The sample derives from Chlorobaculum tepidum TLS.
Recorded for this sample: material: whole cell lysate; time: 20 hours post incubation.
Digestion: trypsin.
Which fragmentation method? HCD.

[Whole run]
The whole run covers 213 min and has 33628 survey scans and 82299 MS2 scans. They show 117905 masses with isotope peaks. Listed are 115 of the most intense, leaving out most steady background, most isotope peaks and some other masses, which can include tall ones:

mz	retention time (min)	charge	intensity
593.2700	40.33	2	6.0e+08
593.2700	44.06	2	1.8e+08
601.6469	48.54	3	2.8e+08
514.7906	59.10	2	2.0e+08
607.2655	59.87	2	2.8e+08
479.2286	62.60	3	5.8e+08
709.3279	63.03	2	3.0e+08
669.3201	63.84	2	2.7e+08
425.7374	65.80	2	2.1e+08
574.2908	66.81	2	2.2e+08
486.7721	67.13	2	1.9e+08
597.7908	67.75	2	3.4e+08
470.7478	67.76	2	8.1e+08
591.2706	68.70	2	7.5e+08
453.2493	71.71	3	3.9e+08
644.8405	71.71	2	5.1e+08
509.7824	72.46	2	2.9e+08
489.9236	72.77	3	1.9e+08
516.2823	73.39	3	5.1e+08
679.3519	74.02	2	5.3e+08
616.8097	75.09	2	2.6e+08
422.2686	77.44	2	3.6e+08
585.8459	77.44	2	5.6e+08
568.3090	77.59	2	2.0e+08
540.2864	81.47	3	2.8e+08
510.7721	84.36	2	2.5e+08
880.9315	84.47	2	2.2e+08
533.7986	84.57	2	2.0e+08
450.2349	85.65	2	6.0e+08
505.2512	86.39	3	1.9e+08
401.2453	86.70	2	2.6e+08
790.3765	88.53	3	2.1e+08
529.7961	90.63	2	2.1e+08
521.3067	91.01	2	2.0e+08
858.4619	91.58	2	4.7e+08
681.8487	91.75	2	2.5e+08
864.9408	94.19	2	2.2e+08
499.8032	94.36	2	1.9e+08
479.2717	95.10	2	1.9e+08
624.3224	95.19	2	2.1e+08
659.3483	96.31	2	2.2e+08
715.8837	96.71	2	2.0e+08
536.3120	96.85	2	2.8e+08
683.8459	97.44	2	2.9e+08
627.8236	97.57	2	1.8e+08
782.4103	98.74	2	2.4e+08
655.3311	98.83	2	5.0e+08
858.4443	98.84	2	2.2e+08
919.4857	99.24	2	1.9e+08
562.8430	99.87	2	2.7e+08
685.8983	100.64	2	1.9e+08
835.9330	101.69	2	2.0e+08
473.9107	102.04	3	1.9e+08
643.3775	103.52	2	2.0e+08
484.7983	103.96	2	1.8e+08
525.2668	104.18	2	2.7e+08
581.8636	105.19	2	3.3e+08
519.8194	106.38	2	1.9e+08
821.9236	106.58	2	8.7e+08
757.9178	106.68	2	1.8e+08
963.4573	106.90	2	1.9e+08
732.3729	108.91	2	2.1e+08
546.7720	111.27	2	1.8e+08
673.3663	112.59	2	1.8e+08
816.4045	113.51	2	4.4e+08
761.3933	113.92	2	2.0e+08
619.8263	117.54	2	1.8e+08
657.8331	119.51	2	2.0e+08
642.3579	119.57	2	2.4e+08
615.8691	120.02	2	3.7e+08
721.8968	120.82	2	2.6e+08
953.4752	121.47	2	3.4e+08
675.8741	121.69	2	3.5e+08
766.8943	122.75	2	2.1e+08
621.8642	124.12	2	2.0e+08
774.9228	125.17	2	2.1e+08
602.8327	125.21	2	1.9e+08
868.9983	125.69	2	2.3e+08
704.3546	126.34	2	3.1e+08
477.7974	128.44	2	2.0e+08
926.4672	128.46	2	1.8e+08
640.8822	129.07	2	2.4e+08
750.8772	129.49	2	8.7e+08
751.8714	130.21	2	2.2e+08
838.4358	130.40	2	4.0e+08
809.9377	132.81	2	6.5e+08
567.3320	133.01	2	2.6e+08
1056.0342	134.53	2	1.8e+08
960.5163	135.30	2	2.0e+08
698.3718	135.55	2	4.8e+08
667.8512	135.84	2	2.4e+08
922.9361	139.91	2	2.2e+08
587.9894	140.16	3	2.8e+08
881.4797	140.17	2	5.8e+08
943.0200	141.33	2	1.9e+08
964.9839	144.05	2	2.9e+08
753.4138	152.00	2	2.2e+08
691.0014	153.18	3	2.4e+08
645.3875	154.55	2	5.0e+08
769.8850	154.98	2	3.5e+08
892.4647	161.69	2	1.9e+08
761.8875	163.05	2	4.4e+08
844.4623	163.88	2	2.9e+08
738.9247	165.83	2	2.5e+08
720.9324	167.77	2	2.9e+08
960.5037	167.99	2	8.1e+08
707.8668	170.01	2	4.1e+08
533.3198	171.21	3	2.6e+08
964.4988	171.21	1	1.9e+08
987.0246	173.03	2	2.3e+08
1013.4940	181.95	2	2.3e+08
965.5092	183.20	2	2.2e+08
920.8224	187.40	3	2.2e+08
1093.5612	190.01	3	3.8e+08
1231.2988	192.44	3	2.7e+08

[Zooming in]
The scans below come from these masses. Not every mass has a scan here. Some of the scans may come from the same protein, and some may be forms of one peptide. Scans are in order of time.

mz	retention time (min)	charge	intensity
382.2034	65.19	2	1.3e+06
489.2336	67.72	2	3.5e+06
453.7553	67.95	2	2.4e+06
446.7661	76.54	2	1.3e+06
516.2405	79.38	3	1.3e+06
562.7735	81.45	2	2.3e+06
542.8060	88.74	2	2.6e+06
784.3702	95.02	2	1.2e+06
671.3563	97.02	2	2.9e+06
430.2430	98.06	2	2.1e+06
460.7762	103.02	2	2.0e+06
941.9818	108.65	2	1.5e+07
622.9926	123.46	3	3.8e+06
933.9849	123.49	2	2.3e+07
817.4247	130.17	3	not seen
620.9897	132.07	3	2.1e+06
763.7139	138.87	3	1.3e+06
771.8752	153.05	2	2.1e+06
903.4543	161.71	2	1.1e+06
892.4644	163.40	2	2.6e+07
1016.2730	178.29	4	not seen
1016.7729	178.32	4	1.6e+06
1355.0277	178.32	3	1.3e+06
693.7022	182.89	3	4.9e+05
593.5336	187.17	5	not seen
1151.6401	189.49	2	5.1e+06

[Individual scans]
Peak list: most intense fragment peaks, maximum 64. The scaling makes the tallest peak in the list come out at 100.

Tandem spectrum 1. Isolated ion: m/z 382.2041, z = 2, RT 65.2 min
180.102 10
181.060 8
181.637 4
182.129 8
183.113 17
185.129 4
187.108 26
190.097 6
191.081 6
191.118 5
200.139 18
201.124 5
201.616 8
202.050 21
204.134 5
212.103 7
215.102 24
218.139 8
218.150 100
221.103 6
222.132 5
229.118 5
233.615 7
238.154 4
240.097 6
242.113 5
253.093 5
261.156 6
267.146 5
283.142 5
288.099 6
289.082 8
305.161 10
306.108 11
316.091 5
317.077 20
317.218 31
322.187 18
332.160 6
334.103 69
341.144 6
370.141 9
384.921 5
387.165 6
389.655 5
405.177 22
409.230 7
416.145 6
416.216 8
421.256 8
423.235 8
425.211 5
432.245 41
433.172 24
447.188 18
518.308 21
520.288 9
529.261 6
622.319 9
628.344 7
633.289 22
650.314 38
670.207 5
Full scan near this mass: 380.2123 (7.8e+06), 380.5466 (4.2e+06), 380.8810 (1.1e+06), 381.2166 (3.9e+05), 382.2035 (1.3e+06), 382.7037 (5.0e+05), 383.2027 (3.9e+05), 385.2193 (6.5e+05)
Matched peaks: y(2)+ at 218.150; y(3)+ at 317.218; y(4)+ at 432.245; b(2)+ at 201.124; b(3)+ at 332.160; b(4)+ at 447.188; y(2)-H2O+ at 200.139; b(2)-H2O+ at 183.113
Top hit: VTMDVAK
How sure: fairly high, 85%
Not ruled out: another sequence or form - very low, 15%

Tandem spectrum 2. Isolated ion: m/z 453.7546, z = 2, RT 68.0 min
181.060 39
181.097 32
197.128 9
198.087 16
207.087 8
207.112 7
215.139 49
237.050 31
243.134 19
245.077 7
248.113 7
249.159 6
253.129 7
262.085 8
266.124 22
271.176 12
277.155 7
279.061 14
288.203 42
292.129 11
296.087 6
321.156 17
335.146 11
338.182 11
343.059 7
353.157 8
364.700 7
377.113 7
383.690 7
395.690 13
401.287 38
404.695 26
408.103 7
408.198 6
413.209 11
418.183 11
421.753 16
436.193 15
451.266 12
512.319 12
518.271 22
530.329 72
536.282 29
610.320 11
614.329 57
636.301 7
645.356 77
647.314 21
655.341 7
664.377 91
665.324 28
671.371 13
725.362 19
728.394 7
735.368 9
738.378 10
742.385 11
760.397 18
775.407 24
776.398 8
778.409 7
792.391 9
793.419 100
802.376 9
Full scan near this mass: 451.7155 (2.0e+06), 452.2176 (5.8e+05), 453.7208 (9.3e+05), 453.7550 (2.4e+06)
Matched peaks: y(5)+ at 664.377; y(6)+ at 793.419; b(2)+ at 243.134; b(6)+ at 760.397; y(6)-H2O+ at 775.407; y(6)-NH3+ at 776.398; b(6)-H2O+ at 742.385; a(2)+ at 215.139; int(FRVD) at 518.271
Top hit: IEFRVDK
How sure: fairly high, 95%
Not ruled out: none in contention
Further peaks fit a co-eluting peptide: NM(+15.99)DEILR, charge 2, m/z 453.72; its peaks: b(2)+ at 262.085; y(2)+ at 288.203; b(3)+ at 377.113; y(3)+ at 401.287; y(4)+ at 530.329; y(5)+ at 645.356; y(6)+ at 792.391

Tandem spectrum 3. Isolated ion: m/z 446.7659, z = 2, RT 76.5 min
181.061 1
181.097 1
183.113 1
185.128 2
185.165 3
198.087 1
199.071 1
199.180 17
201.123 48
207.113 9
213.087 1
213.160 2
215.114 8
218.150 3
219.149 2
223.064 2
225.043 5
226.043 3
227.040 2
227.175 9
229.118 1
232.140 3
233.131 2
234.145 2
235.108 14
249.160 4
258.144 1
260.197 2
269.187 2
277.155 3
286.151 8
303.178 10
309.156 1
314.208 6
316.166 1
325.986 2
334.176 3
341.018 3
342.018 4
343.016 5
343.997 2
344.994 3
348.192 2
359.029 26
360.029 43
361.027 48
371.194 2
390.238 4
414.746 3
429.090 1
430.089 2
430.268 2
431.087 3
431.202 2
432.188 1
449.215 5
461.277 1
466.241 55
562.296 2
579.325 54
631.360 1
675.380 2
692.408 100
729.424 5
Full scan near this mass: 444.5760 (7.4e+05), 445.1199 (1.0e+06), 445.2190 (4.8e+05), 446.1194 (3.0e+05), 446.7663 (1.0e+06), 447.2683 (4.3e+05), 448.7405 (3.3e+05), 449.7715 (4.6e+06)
Matched peaks: y(2)+ at 232.140; y(3)+ at 303.178; y(4)+ at 466.241; y(5)+ at 579.325; y(6)+ at 692.408; b(2)+ at 201.123; b(3)+ at 314.208; y(2)-NH3+ at 215.114; y(3)-NH3+ at 286.151; y(4)-NH3+ at 449.215; y(5)-NH3+ at 562.296; y(6)-NH3+ at 675.380; b(2)-H2O+ at 183.113; int(VI-CO) at 185.165; int(II-CO) at 199.180; int(YA-CO) at 207.113; int(VI) at 213.160; int(II) at 227.175; int(YA) at 235.108; int(IY-CO) at 249.160; int(IY) at 277.155; int(IYA) at 348.192; int(IIY) at 390.238; int(IIYA) at 461.277
Top hit: TVIIYAGR
How sure: high, 99%
Not ruled out: none in contention

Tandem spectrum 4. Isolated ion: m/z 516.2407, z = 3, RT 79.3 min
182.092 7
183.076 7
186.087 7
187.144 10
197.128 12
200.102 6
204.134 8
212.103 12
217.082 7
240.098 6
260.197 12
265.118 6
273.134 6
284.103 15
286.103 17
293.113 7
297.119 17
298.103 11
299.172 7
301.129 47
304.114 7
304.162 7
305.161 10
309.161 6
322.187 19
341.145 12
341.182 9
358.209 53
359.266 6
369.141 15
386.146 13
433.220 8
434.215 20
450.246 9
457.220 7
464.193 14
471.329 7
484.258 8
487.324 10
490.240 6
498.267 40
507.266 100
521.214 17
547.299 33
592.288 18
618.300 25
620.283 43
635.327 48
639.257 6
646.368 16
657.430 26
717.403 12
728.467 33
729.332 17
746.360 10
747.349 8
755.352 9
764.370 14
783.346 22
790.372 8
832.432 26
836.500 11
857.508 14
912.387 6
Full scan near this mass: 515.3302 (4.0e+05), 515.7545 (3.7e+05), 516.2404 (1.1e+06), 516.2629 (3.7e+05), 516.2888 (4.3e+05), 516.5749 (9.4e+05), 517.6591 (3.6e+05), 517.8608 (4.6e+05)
Matched peaks: y(2)+ at 322.187; y(3)+ at 450.246; y(4)+ at 507.266; y(5)+ at 635.327; y(6)+ at 764.370; b(2)+ at 301.129; b(3)+ at 464.193; b(4)+ at 521.214; b(5)+ at 620.283; b(6)+ at 783.346; b(7)+ at 912.387; y(2)-NH3+ at 305.161; y(3)-NH3+ at 433.220; y(4)-NH3+ at 490.240; y(5)-NH3+ at 618.300; y(6)-H2O+ at 746.360; y(6)-NH3+ at 747.349; a(2)+ at 273.134; a(5)+ at 592.288; a(6)+ at 755.352; int(HYGV) at 457.220
Top hit: YHYGVYEQGQFR
How sure: high, 99%
Not ruled out: none in contention
Further peaks fit a co-eluting peptide: SSEAGLQVLK, charge 2, m/z 516.29; its peaks: y(2)+ at 260.197; b(3)+ at 304.114; y(3)+ at 359.266; y(4)+ at 487.324; y(6)+ at 657.430; y(7)+ at 728.467; y(8)+ at 857.508

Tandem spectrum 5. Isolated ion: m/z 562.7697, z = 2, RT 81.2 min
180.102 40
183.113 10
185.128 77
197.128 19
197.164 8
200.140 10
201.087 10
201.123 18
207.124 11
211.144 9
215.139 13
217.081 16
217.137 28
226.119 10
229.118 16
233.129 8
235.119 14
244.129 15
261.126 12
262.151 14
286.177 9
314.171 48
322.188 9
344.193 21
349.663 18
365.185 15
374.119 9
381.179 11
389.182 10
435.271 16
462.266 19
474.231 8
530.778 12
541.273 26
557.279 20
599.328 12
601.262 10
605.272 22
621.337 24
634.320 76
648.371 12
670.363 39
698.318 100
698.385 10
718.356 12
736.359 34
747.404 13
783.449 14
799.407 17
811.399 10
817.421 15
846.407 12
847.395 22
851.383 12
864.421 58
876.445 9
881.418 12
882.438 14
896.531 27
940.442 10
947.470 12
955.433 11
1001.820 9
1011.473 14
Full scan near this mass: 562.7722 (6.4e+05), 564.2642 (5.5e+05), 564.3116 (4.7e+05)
Matched peaks: y(2)+ at 322.188; y(3)+ at 435.271; y(5)+ at 621.337; y(6)+ at 736.359; y(7)+ at 864.421; y(8)+ at 1011.473; b(2)+ at 261.126; b(3)+ at 389.182; y(6)-H2O+ at 718.356; y(7)-H2O+ at 846.407; y(7)-NH3+ at 847.395; b(2)-CH4SO+ at 197.128; a(2)+ at 233.129; parent-CH4SO++ at 530.778
Top hit: LM(+15.99)QDGELFR
How sure: fairly high, 90%
Not ruled out: none in contention
Further peaks fit a co-eluting peptide: IAELPGYSM(+15.99)K, charge 2, m/z 562.78; its peaks: b(2)+ at 185.128; b(3)+ at 314.171; y(3)+ at 381.179; y(5)+ at 601.262; y(6)+ at 698.318; y(7)+ at 811.399; y(8)+ at 940.442

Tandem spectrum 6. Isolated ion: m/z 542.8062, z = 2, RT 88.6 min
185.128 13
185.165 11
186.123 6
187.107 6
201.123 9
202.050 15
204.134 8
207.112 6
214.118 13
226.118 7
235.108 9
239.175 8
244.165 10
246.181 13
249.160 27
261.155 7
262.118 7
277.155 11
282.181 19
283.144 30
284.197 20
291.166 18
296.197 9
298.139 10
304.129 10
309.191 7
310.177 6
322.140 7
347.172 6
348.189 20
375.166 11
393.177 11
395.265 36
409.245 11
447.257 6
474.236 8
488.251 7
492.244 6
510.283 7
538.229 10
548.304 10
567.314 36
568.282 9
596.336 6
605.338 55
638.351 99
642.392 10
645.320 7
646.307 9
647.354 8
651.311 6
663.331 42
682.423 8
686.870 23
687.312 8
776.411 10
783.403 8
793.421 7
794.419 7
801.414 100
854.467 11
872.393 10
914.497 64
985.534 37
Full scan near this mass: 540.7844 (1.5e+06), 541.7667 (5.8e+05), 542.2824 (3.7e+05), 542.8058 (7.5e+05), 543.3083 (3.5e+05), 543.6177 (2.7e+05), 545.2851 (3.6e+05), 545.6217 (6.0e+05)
Matched peaks: y(2)+ at 246.181; y(3)+ at 409.245; y(5)+ at 567.314; y(6)+ at 638.351; y(7)+ at 801.414; y(8)+ at 914.497; y(9)+ at 985.534; b(3)+ at 284.197; b(4)+ at 447.257; y(7)-H2O+ at 783.403; int(GTY-H2O) at 304.129; int(GTY) at 322.140; int(ALY) at 348.189; int(YAGT) at 393.177
Top hit: VALYAGTYVK
How sure: high, 99%
Not ruled out: none in contention

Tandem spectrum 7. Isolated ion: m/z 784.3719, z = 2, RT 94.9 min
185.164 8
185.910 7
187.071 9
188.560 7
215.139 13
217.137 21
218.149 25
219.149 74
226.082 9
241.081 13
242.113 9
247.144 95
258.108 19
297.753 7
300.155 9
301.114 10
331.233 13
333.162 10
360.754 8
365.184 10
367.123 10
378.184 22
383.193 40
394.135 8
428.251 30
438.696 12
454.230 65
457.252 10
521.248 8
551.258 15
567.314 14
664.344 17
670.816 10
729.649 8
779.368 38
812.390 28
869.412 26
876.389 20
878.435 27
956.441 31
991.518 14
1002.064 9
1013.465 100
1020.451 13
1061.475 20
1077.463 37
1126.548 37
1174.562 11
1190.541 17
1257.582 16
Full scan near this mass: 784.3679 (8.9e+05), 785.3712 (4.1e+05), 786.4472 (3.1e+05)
Matched peaks: y(4)+ at 521.248; y(7)+ at 876.389; y(7)++ at 438.696; y(9)+ at 1020.451; y(10)+ at 1077.463; y(11)+ at 1190.541; b(2)+ at 247.144; b(3)+ at 378.184; y(4)-CH4SO+ at 457.252; y(7)-CH4SO+ at 812.390; y(8)-CH4SO+ at 869.412; y(9)-CH4SO+ at 956.441; y(10)-CH4SO+ at 1013.465; y(11)-CH4SO+ at 1126.548; y(12)-CH4SO+ at 1257.582; a(2)+ at 219.149; int(SGP) at 242.113
Top hit: FVMIGSGPEEAQM(+15.99)R
How sure: fairly high, 90%
Not ruled out: none in contention

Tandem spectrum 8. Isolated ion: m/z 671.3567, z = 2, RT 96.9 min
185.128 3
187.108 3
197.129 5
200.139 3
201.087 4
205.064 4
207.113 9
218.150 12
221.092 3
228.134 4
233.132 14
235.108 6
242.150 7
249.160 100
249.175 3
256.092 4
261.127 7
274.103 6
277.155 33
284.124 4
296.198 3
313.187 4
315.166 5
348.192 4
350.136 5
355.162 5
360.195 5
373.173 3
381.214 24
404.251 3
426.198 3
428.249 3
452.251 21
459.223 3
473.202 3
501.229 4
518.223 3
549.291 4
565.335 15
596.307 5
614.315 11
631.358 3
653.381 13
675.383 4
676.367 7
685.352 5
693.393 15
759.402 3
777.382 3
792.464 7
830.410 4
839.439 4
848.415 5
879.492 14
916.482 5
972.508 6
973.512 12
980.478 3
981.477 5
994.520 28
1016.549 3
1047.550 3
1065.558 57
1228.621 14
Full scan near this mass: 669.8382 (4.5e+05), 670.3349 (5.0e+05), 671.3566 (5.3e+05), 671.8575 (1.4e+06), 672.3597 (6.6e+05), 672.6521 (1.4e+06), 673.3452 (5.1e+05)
Matched peaks: y(2)+ at 218.150; y(3)+ at 381.214; y(4)+ at 452.251; y(5)+ at 565.335; y(6)+ at 693.393; y(7)+ at 792.464; y(8)+ at 879.492; y(9)+ at 994.520; y(10)+ at 1065.558; y(11)+ at 1228.621; b(2)+ at 277.155; b(3)+ at 348.192; b(7)+ at 777.382; y(2)-H2O+ at 200.139; y(6)-NH3+ at 676.367; y(10)-H2O+ at 1047.550; a(2)+ at 249.160; int(LA) at 185.128; int(SV) at 187.108; int(YA-CO) at 207.113; int(VQ) at 228.134; int(YA) at 235.108; int(QL) at 242.150; int(ADS-H2O) at 256.092; int(ADS) at 274.103; int(QLA) at 313.187; int(SVQ) at 315.166; int(YAD) at 350.136; int(ADSV) at 373.173; int(SVQL) at 428.249
Top hit: LYADSVQLAYAK
How sure: high, 99%
Not ruled out: none in contention

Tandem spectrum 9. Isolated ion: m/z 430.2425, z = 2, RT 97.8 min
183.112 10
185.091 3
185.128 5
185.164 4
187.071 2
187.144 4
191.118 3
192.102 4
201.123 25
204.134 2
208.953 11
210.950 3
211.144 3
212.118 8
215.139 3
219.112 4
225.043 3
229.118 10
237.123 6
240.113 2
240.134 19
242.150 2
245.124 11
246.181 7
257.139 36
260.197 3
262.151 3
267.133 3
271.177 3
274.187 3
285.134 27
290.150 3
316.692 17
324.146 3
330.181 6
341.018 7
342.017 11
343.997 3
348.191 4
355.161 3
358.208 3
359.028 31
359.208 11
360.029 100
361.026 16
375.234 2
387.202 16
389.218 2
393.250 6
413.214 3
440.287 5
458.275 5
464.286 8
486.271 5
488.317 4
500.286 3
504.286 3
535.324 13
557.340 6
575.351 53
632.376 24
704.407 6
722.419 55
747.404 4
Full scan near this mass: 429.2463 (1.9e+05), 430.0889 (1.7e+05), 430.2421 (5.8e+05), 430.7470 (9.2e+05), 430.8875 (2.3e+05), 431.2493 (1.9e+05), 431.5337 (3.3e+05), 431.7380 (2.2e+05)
Matched peaks: y(2)+ at 262.151; y(3)+ at 375.234; y(4)+ at 488.317; y(5)+ at 575.351; y(6)+ at 722.419; b(2)+ at 285.134; y(2)-NH3+ at 245.124; y(3)-NH3+ at 358.208; y(5)-H2O+ at 557.340; y(6)-H2O+ at 704.407; a(2)+ at 257.139; int(FSL-H2O) at 330.181; int(FSL) at 348.191
Top hit: HFSLLSR
How sure: high, 99%
Not ruled out: none in contention
Further peaks fit a co-eluting peptide: IDPAAFVK, charge 2, m/z 430.75; its peaks: b(2)+ at 229.118; y(2)+ at 246.181; y(3)+ at 393.250; y(4)+ at 464.286; y(5)+ at 535.324; y(6)+ at 632.376; y(7)+ at 747.404

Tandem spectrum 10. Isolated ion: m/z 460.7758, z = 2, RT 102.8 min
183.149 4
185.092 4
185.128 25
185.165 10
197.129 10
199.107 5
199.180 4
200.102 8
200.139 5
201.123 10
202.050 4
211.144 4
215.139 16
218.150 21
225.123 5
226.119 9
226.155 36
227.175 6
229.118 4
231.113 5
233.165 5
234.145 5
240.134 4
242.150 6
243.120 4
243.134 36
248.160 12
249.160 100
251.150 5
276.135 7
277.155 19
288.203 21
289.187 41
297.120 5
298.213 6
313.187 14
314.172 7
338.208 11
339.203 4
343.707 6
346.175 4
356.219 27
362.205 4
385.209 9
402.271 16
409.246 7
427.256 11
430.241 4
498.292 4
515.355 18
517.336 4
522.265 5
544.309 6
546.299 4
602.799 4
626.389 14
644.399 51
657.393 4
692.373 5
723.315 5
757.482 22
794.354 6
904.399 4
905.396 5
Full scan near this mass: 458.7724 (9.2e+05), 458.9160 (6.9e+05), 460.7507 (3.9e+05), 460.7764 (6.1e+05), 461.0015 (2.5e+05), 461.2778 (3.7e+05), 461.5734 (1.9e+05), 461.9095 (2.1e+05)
Matched peaks: y(2)+ at 218.150; y(3)+ at 289.187; y(4)+ at 402.271; y(5)+ at 515.355; y(6)+ at 644.399; y(7)+ at 757.482; b(2)+ at 277.155; y(2)-H2O+ at 200.139; y(2)-NH3+ at 201.123; y(6)-H2O+ at 626.389; a(2)+ at 249.160; int(IA) at 185.128; int(LI-CO) at 199.180; int(LE-CO) at 215.139; int(LE-H2O) at 225.123; int(LI) at 227.175; int(LE) at 243.134; int(LIA) at 298.213; int(LEL-H2O) at 338.208; int(LEL) at 356.219; int(ELIA) at 427.256
Top hit: YLELIAAK
How sure: high, 99%
Not ruled out: none in contention

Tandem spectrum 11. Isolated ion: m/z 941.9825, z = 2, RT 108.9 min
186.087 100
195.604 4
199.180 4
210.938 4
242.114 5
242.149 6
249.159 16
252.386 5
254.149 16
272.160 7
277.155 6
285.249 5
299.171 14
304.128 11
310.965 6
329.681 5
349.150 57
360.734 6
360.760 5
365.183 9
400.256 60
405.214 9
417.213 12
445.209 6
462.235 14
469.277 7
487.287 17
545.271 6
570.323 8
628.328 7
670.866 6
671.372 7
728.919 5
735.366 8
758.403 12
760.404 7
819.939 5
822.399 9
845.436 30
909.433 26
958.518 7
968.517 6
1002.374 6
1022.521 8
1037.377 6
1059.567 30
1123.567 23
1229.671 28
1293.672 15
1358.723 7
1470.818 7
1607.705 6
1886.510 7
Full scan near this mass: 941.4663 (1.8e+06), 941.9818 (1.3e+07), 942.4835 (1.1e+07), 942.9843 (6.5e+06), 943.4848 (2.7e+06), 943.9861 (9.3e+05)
Matched peaks: y(4)+ at 400.256; y(5)+ at 487.287; y(7)+ at 735.366; y(8)+ at 822.399; y(9)+ at 909.433; y(10)+ at 1022.521; y(11)+ at 1123.567; y(13)+ at 1293.672; b(2)+ at 186.087; b(3)+ at 349.150; b(4)+ at 462.235; b(7)+ at 760.404; y(5)-H2O+ at 469.277; y(6)-CH4SO+ at 570.323; y(7)-CH4SO+ at 671.372; y(8)-CH4SO+ at 758.403; y(9)-CH4SO+ at 845.436; y(10)-CH4SO+ at 958.518; y(11)-CH4SO+ at 1059.567; y(13)-CH4SO+ at 1229.671; y(15)-CH4SO+ at 1470.818; b(4)-NH3+ at 445.209; int(SPG) at 242.114; int(LQ) at 242.149; int(YL-CO) at 249.159; int(PGV) at 254.149; int(GIT) at 272.160; int(YL) at 277.155; int(LQG) at 299.171; int(QYL) at 405.214
Top hit: GQYLQGITISSTM(+15.99)SPGVK
How sure: high, 99%
Not ruled out: none in contention

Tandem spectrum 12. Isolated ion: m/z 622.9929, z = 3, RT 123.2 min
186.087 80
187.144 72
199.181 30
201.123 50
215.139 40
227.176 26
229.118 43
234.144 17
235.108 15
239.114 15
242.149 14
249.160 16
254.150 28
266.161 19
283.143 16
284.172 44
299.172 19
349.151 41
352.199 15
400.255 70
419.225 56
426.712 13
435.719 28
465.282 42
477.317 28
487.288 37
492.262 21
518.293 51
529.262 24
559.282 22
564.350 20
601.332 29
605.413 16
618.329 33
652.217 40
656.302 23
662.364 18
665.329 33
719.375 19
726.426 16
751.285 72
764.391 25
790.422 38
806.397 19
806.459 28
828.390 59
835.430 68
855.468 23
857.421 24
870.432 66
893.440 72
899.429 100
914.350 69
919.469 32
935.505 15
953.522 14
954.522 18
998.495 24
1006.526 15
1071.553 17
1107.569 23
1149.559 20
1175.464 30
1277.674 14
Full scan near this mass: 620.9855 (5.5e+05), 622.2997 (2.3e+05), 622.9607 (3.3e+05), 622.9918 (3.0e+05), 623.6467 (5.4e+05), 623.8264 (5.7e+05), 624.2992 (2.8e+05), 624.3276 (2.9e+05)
Against scan 11, this peptide measures about 15.99 Da lighter. Shared peaks include that scan's b(2)+, b(3)+, y(4)+ and y(5)+. Moved by the same mass: that scan's y(7)+ to 719.375, y(9)+ to 893.440, y(10)+ to 1006.526, y(11)+ to 1107.569, y(13)+ to 1277.674.
Matched peaks: y(4)+ at 400.255; y(5)+ at 487.288; y(6)+ at 618.329; y(7)+ at 719.375; y(9)+ at 893.440; y(10)+ at 1006.526; y(11)+ at 1107.569; y(13)+ at 1277.674; b(2)+ at 186.087; b(3)+ at 349.151
Top hit: GQYLQGITISSTMSPGVK
How sure: high, 99%
Not ruled out: none in contention

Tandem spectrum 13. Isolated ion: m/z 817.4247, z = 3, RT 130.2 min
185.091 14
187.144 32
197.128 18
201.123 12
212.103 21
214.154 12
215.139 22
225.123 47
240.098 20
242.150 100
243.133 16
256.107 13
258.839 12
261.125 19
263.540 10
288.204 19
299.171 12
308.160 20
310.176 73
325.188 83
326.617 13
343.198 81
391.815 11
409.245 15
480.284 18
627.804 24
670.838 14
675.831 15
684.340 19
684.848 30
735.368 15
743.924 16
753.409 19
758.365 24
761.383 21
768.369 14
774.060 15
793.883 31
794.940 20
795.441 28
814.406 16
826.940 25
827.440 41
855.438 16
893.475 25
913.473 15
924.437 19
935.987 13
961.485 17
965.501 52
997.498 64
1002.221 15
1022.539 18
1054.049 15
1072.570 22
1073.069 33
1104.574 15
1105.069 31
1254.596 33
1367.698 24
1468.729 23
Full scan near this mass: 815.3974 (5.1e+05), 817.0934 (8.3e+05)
Matched peaks: nothing assigned
Top hit: unknown

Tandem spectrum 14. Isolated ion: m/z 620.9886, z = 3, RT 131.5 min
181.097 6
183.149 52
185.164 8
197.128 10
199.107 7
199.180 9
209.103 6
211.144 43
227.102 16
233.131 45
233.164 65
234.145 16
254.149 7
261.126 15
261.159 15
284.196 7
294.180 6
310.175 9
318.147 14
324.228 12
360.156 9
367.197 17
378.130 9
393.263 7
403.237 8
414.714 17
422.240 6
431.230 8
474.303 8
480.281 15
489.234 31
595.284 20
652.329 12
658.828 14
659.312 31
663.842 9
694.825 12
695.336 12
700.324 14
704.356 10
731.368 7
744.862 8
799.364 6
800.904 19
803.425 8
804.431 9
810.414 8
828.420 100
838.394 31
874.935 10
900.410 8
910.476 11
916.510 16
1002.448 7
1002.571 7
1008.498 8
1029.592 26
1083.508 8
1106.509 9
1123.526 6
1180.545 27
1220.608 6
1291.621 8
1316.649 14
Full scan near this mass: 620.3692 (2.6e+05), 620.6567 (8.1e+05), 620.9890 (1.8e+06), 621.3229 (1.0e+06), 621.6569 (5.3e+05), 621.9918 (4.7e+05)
Matched peaks: y(2)+ at 310.175; y(3)+ at 367.197; y(4)+ at 480.281; y(6)+ at 652.329; y(8)+ at 838.394; y(10)+ at 1008.498; y(11)+ at 1123.526; y(12)+ at 1180.545; y(13)++ at 659.312; y(14)++ at 694.825; y(16)++ at 800.904; b(2)+ at 261.159; b(9)+ at 910.476; y(11)-NH3+ at 1106.509; a(2)+ at 233.164; int(LVA) at 284.196
Top hit: LFLVAHGDGLGEGDLGYK
How sure: high, 99%
Not ruled out: none in contention
Further peaks fit a co-eluting peptide: M(+15.99)IGLIPLYDPPREDSK, charge 3, m/z 620.66; its peaks: y(2)+ at 234.145; b(2)+ at 261.126; b(3)+ at 318.147; b(4)+ at 431.230; y(6)+ at 731.368; y(7)+ at 828.420; y(11)+ at 1316.649

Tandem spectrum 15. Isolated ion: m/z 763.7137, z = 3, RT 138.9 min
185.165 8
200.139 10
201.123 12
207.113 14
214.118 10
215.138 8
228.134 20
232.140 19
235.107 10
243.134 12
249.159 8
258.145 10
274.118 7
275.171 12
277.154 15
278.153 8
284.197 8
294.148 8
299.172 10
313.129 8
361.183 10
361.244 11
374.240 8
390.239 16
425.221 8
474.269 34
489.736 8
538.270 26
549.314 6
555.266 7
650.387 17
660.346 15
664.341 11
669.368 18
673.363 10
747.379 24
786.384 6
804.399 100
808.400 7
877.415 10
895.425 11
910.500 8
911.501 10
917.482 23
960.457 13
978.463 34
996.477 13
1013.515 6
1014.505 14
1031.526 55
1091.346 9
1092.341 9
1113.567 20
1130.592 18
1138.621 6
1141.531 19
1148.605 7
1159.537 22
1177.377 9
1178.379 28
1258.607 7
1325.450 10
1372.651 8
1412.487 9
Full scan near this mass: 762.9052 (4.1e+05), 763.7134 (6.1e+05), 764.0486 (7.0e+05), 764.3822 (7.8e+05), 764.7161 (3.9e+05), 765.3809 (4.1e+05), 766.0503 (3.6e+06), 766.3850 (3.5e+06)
Matched peaks: y(2)+ at 232.140; y(3)+ at 361.183; y(4)+ at 474.269; y(5)+ at 660.346; y(6)+ at 747.379; y(7)+ at 804.399; y(8)+ at 917.482; y(9)+ at 1031.526; y(10)+ at 1130.592; b(2)+ at 228.134; b(3)+ at 299.172; b(5)+ at 549.314; b(6)+ at 664.341; b(8)+ at 808.400; b(9)+ at 895.425; b(10)+ at 996.477; b(11)+ at 1159.537; b(12)+ at 1258.607; b(13)+ at 1372.651; y(7)-H2O+ at 786.384; y(9)-H2O+ at 1013.515; y(9)-NH3+ at 1014.505; y(10)-NH3+ at 1113.567; b(9)-H2O+ at 877.415; b(10)-H2O+ at 978.463; b(10)-H2O++ at 489.736; b(11)-H2O+ at 1141.531; a(2)+ at 200.139; int(VN) at 214.118; int(IE-CO) at 215.138; int(IE) at 243.134; int(LGS) at 258.145; int(SW) at 274.118
Top hit: VQALHDSGSTYVNLGSWIEGR
How sure: high, 99%
Not ruled out: none in contention

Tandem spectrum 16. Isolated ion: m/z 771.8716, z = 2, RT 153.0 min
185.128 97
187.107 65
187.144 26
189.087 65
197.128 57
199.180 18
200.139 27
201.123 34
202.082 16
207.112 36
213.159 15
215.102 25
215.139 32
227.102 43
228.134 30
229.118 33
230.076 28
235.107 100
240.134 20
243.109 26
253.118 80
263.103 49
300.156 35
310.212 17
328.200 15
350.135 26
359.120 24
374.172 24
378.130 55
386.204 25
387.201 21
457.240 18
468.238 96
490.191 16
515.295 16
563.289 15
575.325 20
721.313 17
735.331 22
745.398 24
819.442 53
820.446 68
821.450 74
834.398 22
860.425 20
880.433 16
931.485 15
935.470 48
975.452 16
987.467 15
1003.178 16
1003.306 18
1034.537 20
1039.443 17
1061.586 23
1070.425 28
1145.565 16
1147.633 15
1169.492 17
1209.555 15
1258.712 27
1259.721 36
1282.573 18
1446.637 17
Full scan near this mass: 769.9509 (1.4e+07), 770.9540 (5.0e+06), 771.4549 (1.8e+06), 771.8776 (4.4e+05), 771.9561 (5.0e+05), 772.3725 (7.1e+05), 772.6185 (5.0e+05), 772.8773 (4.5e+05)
Matched peaks: y(2)+ at 253.118; b(2)+ at 187.107; b(7)+ at 721.313; b(8)+ at 834.398; y(2)-H2O+ at 235.107
Top hit: VSFDSANLAGNITSF
How sure: medium, 80%
Not ruled out: another sequence or form - very low, 20%

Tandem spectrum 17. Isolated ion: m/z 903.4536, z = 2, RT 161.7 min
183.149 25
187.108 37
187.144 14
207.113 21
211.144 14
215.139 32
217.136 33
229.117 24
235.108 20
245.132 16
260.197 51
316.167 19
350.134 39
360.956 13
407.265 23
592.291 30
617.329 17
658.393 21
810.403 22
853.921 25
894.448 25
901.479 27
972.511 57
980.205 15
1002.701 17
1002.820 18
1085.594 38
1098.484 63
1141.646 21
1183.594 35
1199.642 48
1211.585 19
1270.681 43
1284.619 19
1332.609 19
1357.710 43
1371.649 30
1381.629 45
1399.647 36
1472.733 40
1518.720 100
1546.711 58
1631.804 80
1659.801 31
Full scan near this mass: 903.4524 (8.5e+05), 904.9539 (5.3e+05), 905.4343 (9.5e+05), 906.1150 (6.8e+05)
Matched peaks: nothing assigned
Top hit: no confident match

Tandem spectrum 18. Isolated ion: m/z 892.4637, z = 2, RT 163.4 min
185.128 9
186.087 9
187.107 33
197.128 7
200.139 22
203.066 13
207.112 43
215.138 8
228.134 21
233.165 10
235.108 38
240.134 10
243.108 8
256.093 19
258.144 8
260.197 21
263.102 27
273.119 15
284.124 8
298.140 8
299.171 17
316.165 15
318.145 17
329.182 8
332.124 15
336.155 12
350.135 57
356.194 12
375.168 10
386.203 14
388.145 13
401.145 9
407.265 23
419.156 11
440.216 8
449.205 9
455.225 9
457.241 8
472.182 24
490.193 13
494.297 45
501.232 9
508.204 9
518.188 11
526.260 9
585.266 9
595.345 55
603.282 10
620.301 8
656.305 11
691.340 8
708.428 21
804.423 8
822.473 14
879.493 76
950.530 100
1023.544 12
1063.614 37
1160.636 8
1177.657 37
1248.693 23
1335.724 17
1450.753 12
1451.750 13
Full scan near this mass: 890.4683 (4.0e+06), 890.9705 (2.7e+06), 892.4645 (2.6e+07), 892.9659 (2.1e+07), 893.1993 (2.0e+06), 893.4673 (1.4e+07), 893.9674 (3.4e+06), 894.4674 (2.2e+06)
Matched peaks: y(2)+ at 260.197; y(3)+ at 407.265; y(4)+ at 494.297; y(5)+ at 595.345; y(6)+ at 708.428; y(7)+ at 822.473; y(8)+ at 879.493; y(9)+ at 950.530; y(10)+ at 1063.614; y(11)+ at 1177.657; y(12)+ at 1248.693; y(13)+ at 1335.724; y(14)+ at 1450.753; b(2)+ at 187.107; b(4)+ at 449.205; y(11)-NH3+ at 1160.636; b(3)-H2O+ at 316.165; int(LA) at 185.128; int(AN) at 186.087; int(IT-H2O) at 197.128; int(NL-CO) at 200.139; int(DS) at 203.066; int(SF-CO) at 207.112; int(IT) at 215.138; int(NL) at 228.134; int(SF) at 235.108; int(AGN) at 243.108; int(FD) at 263.102; int(SAN) at 273.119; int(ANL) at 299.171; int(TSF-H2O) at 318.145; int(NIT) at 329.182; int(SFD-H2O) at 332.124; int(TSF) at 336.155; int(SFD) at 350.135; int(NLAG) at 356.194; int(SANL) at 386.203; int(DSAN) at 388.145; y(14)+ M+1 at 1451.750
Top hit: VSFDSANLAGNITSFIK
How sure: high, 99%
Not ruled out: none in contention

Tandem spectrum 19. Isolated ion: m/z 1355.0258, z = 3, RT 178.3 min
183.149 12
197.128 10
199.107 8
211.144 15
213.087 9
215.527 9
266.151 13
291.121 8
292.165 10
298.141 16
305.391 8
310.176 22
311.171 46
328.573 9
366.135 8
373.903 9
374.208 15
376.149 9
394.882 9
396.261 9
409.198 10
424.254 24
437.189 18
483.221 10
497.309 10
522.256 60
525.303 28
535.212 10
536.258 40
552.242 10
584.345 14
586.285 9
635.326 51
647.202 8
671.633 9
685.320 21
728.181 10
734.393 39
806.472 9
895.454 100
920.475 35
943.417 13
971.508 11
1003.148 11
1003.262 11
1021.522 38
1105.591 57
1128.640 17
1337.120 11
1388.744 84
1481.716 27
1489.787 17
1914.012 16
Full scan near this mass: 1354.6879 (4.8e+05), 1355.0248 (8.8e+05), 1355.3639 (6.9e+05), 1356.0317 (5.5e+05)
Matched peaks: y(2)+ at 310.176; y(4)+ at 522.256; y(5)+ at 685.320; y(7)+ at 895.454; y(9)+ at 1105.591; y(12)+ at 1388.744; y(13)+ at 1489.787; b(4)+ at 437.189; b(5)+ at 536.258; b(6)+ at 635.326; b(7)+ at 734.393; b(8)+ at 920.475; b(9)+ at 1021.522; b(13)+ at 1481.716; y(2)-H2O+ at 292.165; b(3)-H2O+ at 291.121; int(PI-CO) at 183.149; int(VP) at 197.128; int(TP) at 199.107; int(PI) at 211.144; int(PD) at 213.087; int(PEA) at 298.141; int(PVN) at 311.171; int(PLY) at 374.208; int(YPD) at 376.149; int(PVNL) at 424.254; int(PEANA) at 483.221; int(PVNLT) at 525.303; int(PIPLY) at 584.345; int(PLYPD) at 586.285
Top hit: NGHQVVVWTPDFTPEANASVPVNLTPSVPIPLYPDYK at M+1
How sure: low, 45%
Not ruled out: NGHQVVVWTPDFTPEANASVPVN(+0.98)LTPSVPIPLYPDYK - low, 40%; another sequence or form - very low, 15%

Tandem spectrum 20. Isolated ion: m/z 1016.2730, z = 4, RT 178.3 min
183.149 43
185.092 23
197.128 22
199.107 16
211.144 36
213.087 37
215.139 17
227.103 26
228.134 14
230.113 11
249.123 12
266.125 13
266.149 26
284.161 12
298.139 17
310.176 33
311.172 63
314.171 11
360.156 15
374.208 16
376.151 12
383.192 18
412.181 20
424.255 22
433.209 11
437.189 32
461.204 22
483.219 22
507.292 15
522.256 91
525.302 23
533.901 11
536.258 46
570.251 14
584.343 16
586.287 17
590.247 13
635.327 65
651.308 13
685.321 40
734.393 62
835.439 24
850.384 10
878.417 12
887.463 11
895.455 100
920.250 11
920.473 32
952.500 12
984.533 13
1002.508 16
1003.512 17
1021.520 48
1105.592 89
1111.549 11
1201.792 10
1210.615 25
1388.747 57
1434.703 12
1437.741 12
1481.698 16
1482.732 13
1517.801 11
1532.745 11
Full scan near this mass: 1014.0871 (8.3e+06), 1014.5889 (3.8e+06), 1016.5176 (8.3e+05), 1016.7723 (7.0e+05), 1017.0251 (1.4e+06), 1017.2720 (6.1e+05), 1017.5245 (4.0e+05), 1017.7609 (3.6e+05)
Matched peaks: y(2)+ at 310.176; y(4)+ at 522.256; y(5)+ at 685.321; y(7)+ at 895.455; y(9)+ at 1105.592; y(12)+ at 1388.747; b(4)+ at 437.189; b(5)+ at 536.258; b(6)+ at 635.327; b(7)+ at 734.393; b(8)+ at 920.473; b(9)+ at 1021.520; b(9)-H2O+ at 1003.512; int(PI-CO) at 183.149; int(PS) at 185.092; int(VP) at 197.128; int(TP) at 199.107; int(PI) at 211.144; int(PD) at 213.087; int(LT) at 215.139; int(PE) at 227.103; int(QV) at 228.134; int(FT) at 249.123; int(HQ) at 266.125; int(SVP-H2O) at 266.149; int(SVP) at 284.161; int(PEA) at 298.139; int(PVN) at 311.172; int(PDF) at 360.156; int(PLY) at 374.208; int(YPD) at 376.151; int(PEAN) at 412.181; int(PVNL) at 424.255; int(TPDF) at 461.204; int(PEANA) at 483.219; int(PVNLT) at 525.302; int(PEANAS) at 570.251; int(PIPLY) at 584.343; int(PLYPD) at 586.287
Top hit: NGHQVVVWTPDFTPEANASVPVNLTPSVPIPLYPDYK
How sure: fairly high, 90%
Not ruled out: none in contention

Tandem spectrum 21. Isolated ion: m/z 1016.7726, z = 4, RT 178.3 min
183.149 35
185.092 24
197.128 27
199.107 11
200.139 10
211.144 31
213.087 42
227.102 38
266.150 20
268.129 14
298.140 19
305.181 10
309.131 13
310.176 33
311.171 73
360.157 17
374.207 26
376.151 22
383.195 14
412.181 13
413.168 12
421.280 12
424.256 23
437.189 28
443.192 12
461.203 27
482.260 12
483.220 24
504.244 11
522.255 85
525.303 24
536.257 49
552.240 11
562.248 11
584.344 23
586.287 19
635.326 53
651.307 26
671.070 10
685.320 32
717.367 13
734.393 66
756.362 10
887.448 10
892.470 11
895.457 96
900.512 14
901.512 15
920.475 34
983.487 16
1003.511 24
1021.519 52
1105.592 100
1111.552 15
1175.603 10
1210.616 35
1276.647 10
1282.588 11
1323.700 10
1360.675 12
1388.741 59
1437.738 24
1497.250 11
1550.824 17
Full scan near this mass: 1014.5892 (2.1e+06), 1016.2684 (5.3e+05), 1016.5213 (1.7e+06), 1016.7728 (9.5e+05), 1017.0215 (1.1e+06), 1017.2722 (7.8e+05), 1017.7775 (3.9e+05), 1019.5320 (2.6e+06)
Matched peaks: y(2)+ at 310.176; y(4)+ at 522.255; y(5)+ at 685.320; y(7)+ at 895.457; y(9)+ at 1105.592; y(12)+ at 1388.741; b(3)+ at 309.131; b(4)+ at 437.189; b(5)+ at 536.257; b(6)+ at 635.326; b(7)+ at 734.393; b(8)+ at 920.475; b(9)+ at 1021.519; y(4)-H2O+ at 504.244; b(7)-NH3+ at 717.367; b(9)-H2O+ at 1003.511; int(PI-CO) at 183.149; int(PS) at 185.092; int(VP) at 197.128; int(TP) at 199.107; int(PI) at 211.144; int(PD) at 213.087; int(PE) at 227.102; int(PEA) at 298.140; int(PVN) at 311.171; int(PDF) at 360.157; int(PLY) at 374.207; int(YPD) at 376.151; int(PEAN) at 412.181; int(PIPL) at 421.280; int(PVNL) at 424.256; int(TPDF) at 461.203; int(PEANA) at 483.220; int(PVNLT) at 525.303; int(PIPLY) at 584.344; int(PLYPD) at 586.287
Top hit: NGHQVVVWTPDFTPEANASVPVNLTPSVPIPLYPDYK at M+2
How sure: medium, 80%
Not ruled out: another sequence or form - very low, 20%

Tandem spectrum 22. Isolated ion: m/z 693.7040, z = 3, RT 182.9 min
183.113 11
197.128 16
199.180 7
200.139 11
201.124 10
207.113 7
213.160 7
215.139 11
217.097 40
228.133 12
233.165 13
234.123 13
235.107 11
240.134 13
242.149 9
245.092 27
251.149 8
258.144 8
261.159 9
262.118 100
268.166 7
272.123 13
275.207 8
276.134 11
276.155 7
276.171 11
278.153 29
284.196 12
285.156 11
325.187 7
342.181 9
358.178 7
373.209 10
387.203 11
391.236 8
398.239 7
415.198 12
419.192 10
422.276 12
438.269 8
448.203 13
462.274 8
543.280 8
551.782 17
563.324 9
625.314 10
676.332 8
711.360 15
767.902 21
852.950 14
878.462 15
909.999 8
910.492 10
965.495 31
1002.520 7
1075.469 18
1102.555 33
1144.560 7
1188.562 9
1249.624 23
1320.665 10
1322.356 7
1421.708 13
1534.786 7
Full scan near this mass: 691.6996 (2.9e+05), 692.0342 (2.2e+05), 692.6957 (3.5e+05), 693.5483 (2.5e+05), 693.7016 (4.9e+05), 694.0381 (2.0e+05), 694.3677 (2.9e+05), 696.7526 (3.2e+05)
Matched peaks: y(2)+ at 278.153; y(3)+ at 391.236; y(4)+ at 462.274; y(5)+ at 563.324; y(8)+ at 878.462; y(9)+ at 965.495; y(10)+ at 1102.555; y(10)++ at 551.782; y(11)+ at 1249.624; y(11)++ at 625.314; y(12)+ at 1320.665; y(13)+ at 1421.708; y(13)++ at 711.360; y(14)+ at 1534.786; y(14)++ at 767.902; y(16)++ at 852.950; b(2)+ at 262.118; b(2)-NH3+ at 245.092; b(3)-NH3+ at 358.178; b(4)-NH3+ at 415.198; a(2)+ at 234.123; int(LS-H2O) at 183.113; int(LT-H2O) at 197.128; int(NL-CO) at 200.139; int(LS) at 201.124; int(LT) at 215.139; int(NL) at 228.133; int(LGL) at 284.196; int(NLG) at 285.156; int(LSTA) at 373.209; int(NLGL) at 398.239
Top hit: FNLGLLTAFHSDLSTALMK
How sure: high, 99%
Not ruled out: none in contention

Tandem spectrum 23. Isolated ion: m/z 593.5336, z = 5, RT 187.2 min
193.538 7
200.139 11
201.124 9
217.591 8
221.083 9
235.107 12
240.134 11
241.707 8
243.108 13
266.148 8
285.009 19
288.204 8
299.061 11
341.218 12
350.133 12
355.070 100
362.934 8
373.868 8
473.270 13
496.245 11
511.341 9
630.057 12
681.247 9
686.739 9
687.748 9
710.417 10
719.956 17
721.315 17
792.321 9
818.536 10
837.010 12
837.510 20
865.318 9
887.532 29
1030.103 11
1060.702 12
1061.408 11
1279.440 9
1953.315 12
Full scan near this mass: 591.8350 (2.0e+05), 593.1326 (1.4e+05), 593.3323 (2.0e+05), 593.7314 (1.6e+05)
Matched peaks: y(5)+ at 473.270; y(6)+++ at 201.124; y(13)++ at 719.956; y(15)++ at 837.010; y(16)++ at 887.532; y(19)+++ at 686.739; y(20)+++ at 710.417; b(7)+ at 721.315; y(2)-H2O+ at 200.139; int(AGN) at 243.108; int(SFD) at 350.133; y(15)++ M+1 at 837.510
Top hit: VSFDSANLAGNITSFIKEVVRLKPSAAK at M+1
How sure: fairly high, 85%
Not ruled out: VSFDSANLAGN(+0.98)ITSFIKEVVRLKPSAAK - very low, 5%

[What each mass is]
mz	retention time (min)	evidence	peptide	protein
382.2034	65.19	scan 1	VTMDVAK	rplA
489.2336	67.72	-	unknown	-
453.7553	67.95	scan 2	IEFRVDK	rplA
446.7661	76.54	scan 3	TVIIYAGR	Glycosyl transferase (Q8KBA7)
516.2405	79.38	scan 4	YHYGVYEQGQFR	Calcineurin-like phosphoesterase domain-containing protein (Q8KB09)
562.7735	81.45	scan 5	LM(+15.99)QDGELFR	Glycosyl transferase (Q8KBA7)
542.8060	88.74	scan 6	VALYAGTYVK	Glycosyl transferase (Q8KBA7)
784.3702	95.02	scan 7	FVMIGSGPEEAQM(+15.99)R	Glycosyl transferase (Q8KBA7)
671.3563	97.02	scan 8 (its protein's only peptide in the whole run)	LYADSVQLAYAK	DUF1634 domain-containing protein (Q8KE32) (rests on one peptide)
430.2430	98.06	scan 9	HFSLLSR	Calcineurin-like phosphoesterase domain-containing protein (Q8KB09)
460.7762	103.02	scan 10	YLELIAAK	Glycosyl transferase (Q8KBA7)
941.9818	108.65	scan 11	GQYLQGITISSTM(+15.99)SPGVK	rplA
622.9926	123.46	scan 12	GQYLQGITISSTMSPGVK	rplA
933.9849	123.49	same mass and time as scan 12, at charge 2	GQYLQGITISSTMSPGVK	rplA
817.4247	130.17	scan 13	unknown	-
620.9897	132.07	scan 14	LFLVAHGDGLGEGDLGYK	Calcineurin-like phosphoesterase domain-containing protein (Q8KB09)
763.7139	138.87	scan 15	VQALHDSGSTYVNLGSWIEGR	Calcineurin-like phosphoesterase domain-containing protein (Q8KB09)
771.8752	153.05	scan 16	VSFDSANLAGNITSF (uncertain)	rplA, if the peptide is right
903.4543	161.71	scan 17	unknown	-
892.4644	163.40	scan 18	VSFDSANLAGNITSFIK	rplA
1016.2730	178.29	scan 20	NGHQVVVWTPDFTPEANASVPVNLTPSVPIPLYPDYK	Glycosyl transferase (Q8KBA7)
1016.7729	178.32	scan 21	NGHQVVVWTPDFTPEANASVPVNLTPSVPIPLYPDYK at M+2 (uncertain)	Glycosyl transferase (Q8KBA7), if the peptide is right
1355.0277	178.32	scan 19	NGHQVVVWTPDFTPEANASVPVNLTPSVPIPLYPDYK at M+1 (uncertain)	Glycosyl transferase (Q8KBA7)
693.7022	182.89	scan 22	FNLGLLTAFHSDLSTALMK	Calcineurin-like phosphoesterase domain-containing protein (Q8KB09)
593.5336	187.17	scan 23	VSFDSANLAGNITSFIKEVVRLKPSAAK at M+1	rplA
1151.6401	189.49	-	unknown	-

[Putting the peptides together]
- Scans 1, 2, 11, 12, 18 and 23: 5 peptides of Large ribosomal subunit protein uL1 (rplA, Q8KG18). These scans cover residues 145-151, 161-167 and 178-223 of its 231 residues. Scan 16 may belong here too.
- Scans 3, 5, 6, 7, 10, 19 and 20: 6 peptides of Glycosyl transferase (CT1882, Q8KBA7). These scans cover residues 3-12, 31-67, 198-205, 233-246, 332-340 and 366-373 of its 376 residues. Scan 21 may belong here too.
- Scans 4, 9, 14, 15 and 22: 5 peptides of Calcineurin-like phosphoesterase domain-containing protein (CT1989, Q8KB09). These scans cover residues 115-132, 142-167 and 207-239 of its 243 residues.